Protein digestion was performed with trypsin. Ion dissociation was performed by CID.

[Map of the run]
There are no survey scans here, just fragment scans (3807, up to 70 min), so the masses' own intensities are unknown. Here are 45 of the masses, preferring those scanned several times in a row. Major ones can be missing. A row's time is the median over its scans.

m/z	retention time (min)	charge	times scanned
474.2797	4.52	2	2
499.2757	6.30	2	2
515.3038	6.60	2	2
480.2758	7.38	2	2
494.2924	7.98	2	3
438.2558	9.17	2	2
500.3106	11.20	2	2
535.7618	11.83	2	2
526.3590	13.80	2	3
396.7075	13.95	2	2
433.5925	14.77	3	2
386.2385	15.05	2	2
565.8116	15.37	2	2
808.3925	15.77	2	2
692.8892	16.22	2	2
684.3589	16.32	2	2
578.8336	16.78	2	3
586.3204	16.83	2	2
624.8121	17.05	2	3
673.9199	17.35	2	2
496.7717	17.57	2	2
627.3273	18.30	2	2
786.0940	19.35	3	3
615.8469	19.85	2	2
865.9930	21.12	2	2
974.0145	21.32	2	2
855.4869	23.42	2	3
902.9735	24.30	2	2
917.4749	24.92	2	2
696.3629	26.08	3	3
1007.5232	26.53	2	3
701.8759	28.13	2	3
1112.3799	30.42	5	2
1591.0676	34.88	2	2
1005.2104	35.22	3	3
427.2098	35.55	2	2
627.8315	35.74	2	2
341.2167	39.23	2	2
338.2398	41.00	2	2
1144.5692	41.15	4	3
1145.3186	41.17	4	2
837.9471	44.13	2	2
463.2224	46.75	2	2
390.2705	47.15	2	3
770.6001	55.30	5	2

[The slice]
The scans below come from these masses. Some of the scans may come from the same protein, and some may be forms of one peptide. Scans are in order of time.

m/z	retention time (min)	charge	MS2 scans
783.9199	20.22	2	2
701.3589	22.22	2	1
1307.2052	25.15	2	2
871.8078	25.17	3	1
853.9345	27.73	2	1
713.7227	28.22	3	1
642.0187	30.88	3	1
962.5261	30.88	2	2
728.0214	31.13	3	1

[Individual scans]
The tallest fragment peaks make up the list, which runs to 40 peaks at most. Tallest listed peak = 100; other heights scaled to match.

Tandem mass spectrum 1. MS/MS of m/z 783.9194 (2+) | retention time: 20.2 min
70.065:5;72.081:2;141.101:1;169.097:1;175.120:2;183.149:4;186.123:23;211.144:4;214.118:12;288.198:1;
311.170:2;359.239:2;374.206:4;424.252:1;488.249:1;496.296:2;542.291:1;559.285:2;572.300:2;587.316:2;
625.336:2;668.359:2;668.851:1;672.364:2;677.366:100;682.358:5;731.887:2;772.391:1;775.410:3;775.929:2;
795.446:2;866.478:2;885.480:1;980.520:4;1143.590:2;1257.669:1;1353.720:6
Assignment: NVPLYNAIGEHALR
Assignment confidence: 0.99
Other contenders: n/a
Peaks accounted for:
70.065:5 [imm(P)];72.081:2 [imm(V)];141.101:1 [n/a];169.097:1 [n/a];175.120:2 [y1];183.149:4 [internal PL-CO];186.123:23 [a2];211.144:4 [internal PL];214.118:12 [b2];288.198:1 [y2];
311.170:2 [b3];359.239:2 [y3];374.206:4 [internal PLY];424.252:1 [b4];488.249:1 [internal PLYN];496.296:2 [y4];542.291:1 [n/a];559.285:2 [internal PLYNA];572.300:2 [y10++];587.316:2 [b5];
625.336:2 [y5];668.359:2 [y12-H2O++];668.851:1 [y12-NH3++];672.364:2 [internal PLYNAI];677.366:100 [y12++];682.358:5 [y6];731.887:2 [n/a];772.391:1 [b7];775.410:3 [precursor-NH3++];775.929:2 [n/a];
795.446:2 [y7];866.478:2 [y8];885.480:1 [b8];980.520:4 [y9];1143.590:2 [y10];1257.669:1 [n/a];1353.720:6 [y12]

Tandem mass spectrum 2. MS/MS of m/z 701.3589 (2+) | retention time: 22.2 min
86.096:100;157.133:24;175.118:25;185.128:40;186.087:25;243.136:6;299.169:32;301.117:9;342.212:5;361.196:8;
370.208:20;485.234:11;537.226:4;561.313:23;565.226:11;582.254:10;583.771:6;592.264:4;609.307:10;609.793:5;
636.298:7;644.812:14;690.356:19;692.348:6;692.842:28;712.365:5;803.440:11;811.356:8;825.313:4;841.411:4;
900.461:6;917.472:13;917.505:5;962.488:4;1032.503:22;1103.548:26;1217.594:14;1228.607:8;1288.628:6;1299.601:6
Assignment: IANADNLESIWR
Assignment confidence: 0.99
Other contenders: n/a
Peaks accounted for:
86.096:100 [imm(L/I)];157.133:24 [a2];175.118:25 [y1];185.128:40 [b2];186.087:25 [internal AN];243.136:6 [n/a];299.169:32 [b3];301.117:9 [n/a];342.212:5 [a4];361.196:8 [y2];
370.208:20 [b4];485.234:11 [b5];537.226:4 [n/a];561.313:23 [y4];565.226:11 [n/a];582.254:10 [b6-NH3];583.771:6 [n/a];592.264:4 [n/a];609.307:10 [y10++];609.793:5 [n/a];
636.298:7 [y11-NH3++];644.812:14 [y11++];690.356:19 [y5];692.348:6 [precursor-H2O++];692.842:28 [precursor-NH3++];712.365:5 [b7];803.440:11 [y6];811.356:8 [n/a];825.313:4 [n/a];841.411:4 [b8];
900.461:6 [y7-NH3];917.472:13 [y7];917.505:5 [n/a];962.488:4 [n/a];1032.503:22 [y8];1103.548:26 [y9];1217.594:14 [y10];1228.607:8 [n/a];1288.628:6 [y11];1299.601:6 [n/a]

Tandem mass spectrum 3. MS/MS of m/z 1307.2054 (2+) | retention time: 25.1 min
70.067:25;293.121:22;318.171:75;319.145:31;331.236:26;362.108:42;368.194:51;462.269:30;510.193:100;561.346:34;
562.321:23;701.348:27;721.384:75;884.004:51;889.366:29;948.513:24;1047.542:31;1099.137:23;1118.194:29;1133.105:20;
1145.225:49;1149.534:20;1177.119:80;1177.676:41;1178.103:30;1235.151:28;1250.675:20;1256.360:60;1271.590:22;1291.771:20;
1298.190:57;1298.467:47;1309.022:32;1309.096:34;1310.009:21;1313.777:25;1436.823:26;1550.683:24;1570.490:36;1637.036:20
Assignment: FLPGYAAGASELPLKVHETAVMALK
Assignment confidence: 0.60
Other contenders: none of these (0.40)
Peaks accounted for:
70.067:25 [imm(P)];293.121:22 [n/a];318.171:75 [n/a];319.145:31 [n/a];331.236:26 [y3];362.108:42 [n/a];368.194:51 [n/a];462.269:30 [y4];510.193:100 [n/a];561.346:34 [y5];
562.321:23 [n/a];701.348:27 [n/a];721.384:75 [n/a];884.004:51 [n/a];889.366:29 [n/a];948.513:24 [n/a];1047.542:31 [n/a];1099.137:23 [n/a];1118.194:29 [n/a];1133.105:20 [b22-H2O++];
1145.225:49 [n/a];1149.534:20 [n/a];1177.119:80 [y23++];1177.676:41 [n/a];1178.103:30 [n/a];1235.151:28 [n/a];1250.675:20 [n/a];1256.360:60 [n/a];1271.590:22 [n/a];1291.771:20 [n/a];
1298.190:57 [precursor-H2O++];1298.467:47 [n/a];1309.022:32 [n/a];1309.096:34 [n/a];1310.009:21 [n/a];1313.777:25 [n/a];1436.823:26 [y13];1550.683:24 [n/a];1570.490:36 [n/a];1637.036:20 [n/a]

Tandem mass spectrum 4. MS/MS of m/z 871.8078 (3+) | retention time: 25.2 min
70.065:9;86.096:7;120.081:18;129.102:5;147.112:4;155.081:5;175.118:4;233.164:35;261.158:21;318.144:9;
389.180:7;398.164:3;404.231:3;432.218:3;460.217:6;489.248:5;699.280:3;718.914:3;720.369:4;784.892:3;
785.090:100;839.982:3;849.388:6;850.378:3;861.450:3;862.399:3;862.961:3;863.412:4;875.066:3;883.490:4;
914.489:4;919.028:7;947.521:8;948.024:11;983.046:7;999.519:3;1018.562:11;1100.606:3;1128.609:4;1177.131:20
Assignment: FLPGYAAGASELPLKVHETAVMALK
Assignment confidence: 0.90
Other contenders: n/a
Peaks accounted for:
70.065:9 [imm(P)];86.096:7 [imm(L/I)];120.081:18 [imm(F)];129.102:5 [y1-H2O];147.112:4 [y1];155.081:5 [internal PG];175.118:4 [n/a];233.164:35 [a2];261.158:21 [b2];318.144:9 [internal PGY];
389.180:7 [internal PGYA];398.164:3 [n/a];404.231:3 [n/a];432.218:3 [n/a];460.217:6 [internal PGYAA];489.248:5 [n/a];699.280:3 [n/a];718.914:3 [y13++];720.369:4 [b7];784.892:3 [n/a];
785.090:100 [y23+++];839.982:3 [y15++];849.388:6 [n/a];850.378:3 [n/a];861.450:3 [n/a];862.399:3 [n/a];862.961:3 [n/a];863.412:4 [n/a];875.066:3 [n/a];883.490:4 [y16++];
914.489:4 [n/a];919.028:7 [n/a];947.521:8 [y18++];948.024:11 [y18++ isotope];983.046:7 [y19++];999.519:3 [y9];1018.562:11 [y20++];1100.606:3 [n/a];1128.609:4 [y22++];1177.131:20 [y23++]

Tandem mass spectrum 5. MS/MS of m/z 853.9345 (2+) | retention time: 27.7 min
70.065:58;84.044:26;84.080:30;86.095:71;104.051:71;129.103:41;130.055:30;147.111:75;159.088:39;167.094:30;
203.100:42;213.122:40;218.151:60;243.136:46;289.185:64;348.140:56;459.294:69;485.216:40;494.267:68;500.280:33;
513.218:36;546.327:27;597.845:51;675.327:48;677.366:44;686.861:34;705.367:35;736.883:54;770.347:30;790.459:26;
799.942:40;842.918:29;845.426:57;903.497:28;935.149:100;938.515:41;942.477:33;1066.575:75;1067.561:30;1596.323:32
Assignment: FSMFKEFLMSGLAAK
Assignment confidence: 0.99
Other contenders: n/a
Peaks accounted for:
70.065:58 [n/a];84.044:26 [imm(E-H2O)];84.080:30 [imm(K-NH3)];86.095:71 [imm(L/I)];104.051:71 [imm(M)];129.103:41 [y1-H2O];130.055:30 [n/a];147.111:75 [y1];159.088:39 [n/a];167.094:30 [n/a];
203.100:42 [n/a];213.122:40 [n/a];218.151:60 [y2];243.136:46 [n/a];289.185:64 [y3];348.140:56 [b3-H2O];459.294:69 [y5];485.216:40 [n/a];494.267:68 [n/a];500.280:33 [n/a];
513.218:36 [b4];546.327:27 [y6];597.845:51 [n/a];675.327:48 [n/a];677.366:44 [y7];686.861:34 [n/a];705.367:35 [n/a];736.883:54 [y13++];770.347:30 [b6];790.459:26 [y8];
799.942:40 [n/a];842.918:29 [n/a];845.426:57 [precursor-NH3++];903.497:28 [n/a];935.149:100 [n/a];938.515:41 [n/a];942.477:33 [n/a];1066.575:75 [y10];1067.561:30 [n/a];1596.323:32 [n/a]

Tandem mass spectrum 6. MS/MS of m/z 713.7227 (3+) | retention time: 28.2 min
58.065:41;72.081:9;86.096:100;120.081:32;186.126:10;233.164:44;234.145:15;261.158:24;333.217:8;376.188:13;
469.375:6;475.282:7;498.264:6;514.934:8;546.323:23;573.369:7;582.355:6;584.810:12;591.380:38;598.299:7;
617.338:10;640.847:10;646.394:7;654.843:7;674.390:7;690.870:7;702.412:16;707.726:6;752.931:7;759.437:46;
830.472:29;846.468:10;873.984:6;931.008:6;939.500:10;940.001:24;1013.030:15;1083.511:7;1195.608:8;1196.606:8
Assignment: LFDATSFGKDLLAGGVAAAVSK as its M+1 isotope
Assignment confidence: 0.90
Other contenders: n/a
Peaks accounted for:
58.065:41 [n/a];72.081:9 [imm(V)];86.096:100 [imm(L/I)];120.081:32 [imm(F)];186.126:10 [n/a];233.164:44 [a2];234.145:15 [y2];261.158:24 [b2];333.217:8 [y3];376.188:13 [b3];
469.375:6 [n/a];475.282:7 [y5];498.264:6 [n/a];514.934:8 [n/a];546.323:23 [y6];573.369:7 [n/a];582.355:6 [n/a];584.810:12 [n/a];591.380:38 [n/a];598.299:7 [b11++];
617.338:10 [n/a];640.847:10 [n/a];646.394:7 [n/a];654.843:7 [b12++];674.390:7 [n/a];690.870:7 [n/a];702.412:16 [y8];707.726:6 [precursor-NH3+++];752.931:7 [n/a];759.437:46 [y9];
830.472:29 [y10];846.468:10 [y18++];873.984:6 [n/a];931.008:6 [n/a];939.500:10 [y20++];940.001:24 [y20++ isotope];1013.030:15 [y21++];1083.511:7 [n/a];1195.608:8 [b11];1196.606:8 [b11 isotope]

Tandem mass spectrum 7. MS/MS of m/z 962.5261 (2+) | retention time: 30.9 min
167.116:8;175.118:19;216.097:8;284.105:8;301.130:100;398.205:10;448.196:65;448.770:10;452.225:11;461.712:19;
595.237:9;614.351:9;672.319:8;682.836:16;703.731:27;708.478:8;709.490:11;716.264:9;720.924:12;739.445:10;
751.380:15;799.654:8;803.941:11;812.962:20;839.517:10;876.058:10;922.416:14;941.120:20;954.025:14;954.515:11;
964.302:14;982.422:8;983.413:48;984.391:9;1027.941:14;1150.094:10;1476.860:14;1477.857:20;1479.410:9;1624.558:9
Assignment: YHFPEGLLQMPIPLIR
Assignment confidence: 0.90
Other contenders: n/a
Peaks accounted for:
167.116:8 [n/a];175.118:19 [y1];216.097:8 [n/a];284.105:8 [n/a];301.130:100 [b2];398.205:10 [n/a];448.196:65 [b3];448.770:10 [n/a];452.225:11 [n/a];461.712:19 [n/a];
595.237:9 [n/a];614.351:9 [n/a];672.319:8 [n/a];682.836:16 [n/a];703.731:27 [n/a];708.478:8 [y6];709.490:11 [n/a];716.264:9 [n/a];720.924:12 [n/a];739.445:10 [n/a];
751.380:15 [n/a];799.654:8 [n/a];803.941:11 [n/a];812.962:20 [n/a];839.517:10 [y7];876.058:10 [n/a];922.416:14 [n/a];941.120:20 [n/a];954.025:14 [precursor-NH3++];954.515:11 [n/a];
964.302:14 [n/a];982.422:8 [n/a];983.413:48 [n/a];984.391:9 [n/a];1027.941:14 [n/a];1150.094:10 [n/a];1476.860:14 [y13];1477.857:20 [y13 isotope];1479.410:9 [n/a];1624.558:9 [n/a]

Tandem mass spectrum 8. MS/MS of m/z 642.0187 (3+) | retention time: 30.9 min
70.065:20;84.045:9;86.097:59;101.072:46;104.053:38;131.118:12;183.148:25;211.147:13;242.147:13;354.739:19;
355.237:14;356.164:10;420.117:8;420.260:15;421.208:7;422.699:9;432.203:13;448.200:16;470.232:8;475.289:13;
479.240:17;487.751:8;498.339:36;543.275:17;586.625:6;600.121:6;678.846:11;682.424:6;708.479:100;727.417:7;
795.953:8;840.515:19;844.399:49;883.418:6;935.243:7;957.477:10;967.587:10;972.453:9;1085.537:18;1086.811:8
Assignment: YHFPEGLLQMPIPLIR
Assignment confidence: 0.90
Other contenders: n/a
Peaks accounted for:
70.065:20 [imm(P)];84.045:9 [imm(E-H2O)];86.097:59 [imm(L/I)];101.072:46 [imm(Q)];104.053:38 [imm(M)];131.118:12 [n/a];183.148:25 [n/a];211.147:13 [n/a];242.147:13 [internal LQ];354.739:19 [y6++];
355.237:14 [n/a];356.164:10 [n/a];420.117:8 [n/a];420.260:15 [y7++];421.208:7 [n/a];422.699:9 [b7++];432.203:13 [n/a];448.200:16 [b3];470.232:8 [b8-H2O++];475.289:13 [n/a];
479.240:17 [b8++];487.751:8 [n/a];498.339:36 [y4];543.275:17 [b9++];586.625:6 [n/a];600.121:6 [n/a];678.846:11 [n/a];682.424:6 [n/a];708.479:100 [y6];727.417:7 [n/a];
795.953:8 [n/a];840.515:19 [n/a];844.399:49 [b7];883.418:6 [n/a];935.243:7 [n/a];957.477:10 [b8];967.587:10 [y8];972.453:9 [n/a];1085.537:18 [b9];1086.811:8 [n/a]

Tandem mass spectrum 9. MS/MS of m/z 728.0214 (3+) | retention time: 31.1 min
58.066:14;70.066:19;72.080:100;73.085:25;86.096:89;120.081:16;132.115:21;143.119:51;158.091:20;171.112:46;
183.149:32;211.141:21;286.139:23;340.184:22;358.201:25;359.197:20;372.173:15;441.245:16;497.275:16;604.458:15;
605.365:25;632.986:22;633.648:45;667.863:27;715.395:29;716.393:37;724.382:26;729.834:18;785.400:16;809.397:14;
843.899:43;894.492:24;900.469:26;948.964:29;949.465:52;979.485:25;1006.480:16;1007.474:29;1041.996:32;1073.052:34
Assignment: VADPIEVGIAAEGLQEMFVR + a calcium ion in place of two protons (+37.947 Da) (site open)
Assignment confidence: 0.40
Other contenders: none of these (0.60)
Peaks accounted for:
58.066:14 [n/a];70.066:19 [imm(P)];72.080:100 [imm(V)];73.085:25 [n/a];86.096:89 [imm(L/I)];120.081:16 [imm(F)];132.115:21 [n/a];143.119:51 [a2];158.091:20 [y1-NH3];171.112:46 [b2];
183.149:32 [n/a];211.141:21 [n/a];286.139:23 [b3];340.184:22 [internal PIE];358.201:25 [n/a];359.197:20 [n/a];372.173:15 [n/a];441.245:16 [n/a];497.275:16 [n/a];604.458:15 [n/a];
605.365:25 [n/a];632.986:22 [n/a];633.648:45 [n/a];667.863:27 [n/a];715.395:29 [n/a];716.393:37 [n/a];724.382:26 [b7];729.834:18 [y13++];785.400:16 [n/a];809.397:14 [y6];
843.899:43 [y15++];894.492:24 [b9];900.469:26 [n/a];948.964:29 [y17++];949.465:52 [y17++ isotope];979.485:25 [y8];1006.480:16 [y18++];1007.474:29 [n/a];1041.996:32 [y19++];1073.052:34 [n/a]

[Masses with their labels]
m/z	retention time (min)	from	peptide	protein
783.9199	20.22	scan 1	NVPLYNAIGEHALR	-
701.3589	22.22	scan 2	IANADNLESIWR	-
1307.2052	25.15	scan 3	FLPGYAAGASELPLKVHETAVMALK (uncertain)	-
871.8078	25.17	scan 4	FLPGYAAGASELPLKVHETAVMALK	-
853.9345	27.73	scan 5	FSMFKEFLMSGLAAK	-
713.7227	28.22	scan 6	LFDATSFGKDLLAGGVAAAVSK as its M+1 isotope	SLC25A31
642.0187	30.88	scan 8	YHFPEGLLQMPIPLIR	-
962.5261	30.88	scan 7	YHFPEGLLQMPIPLIR	-
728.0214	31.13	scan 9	VADPIEVGIAAEGLQEMFVR and a calcium ion in place of two protons (+37.947 Da), position not fixed by the fragments (only a guess)	-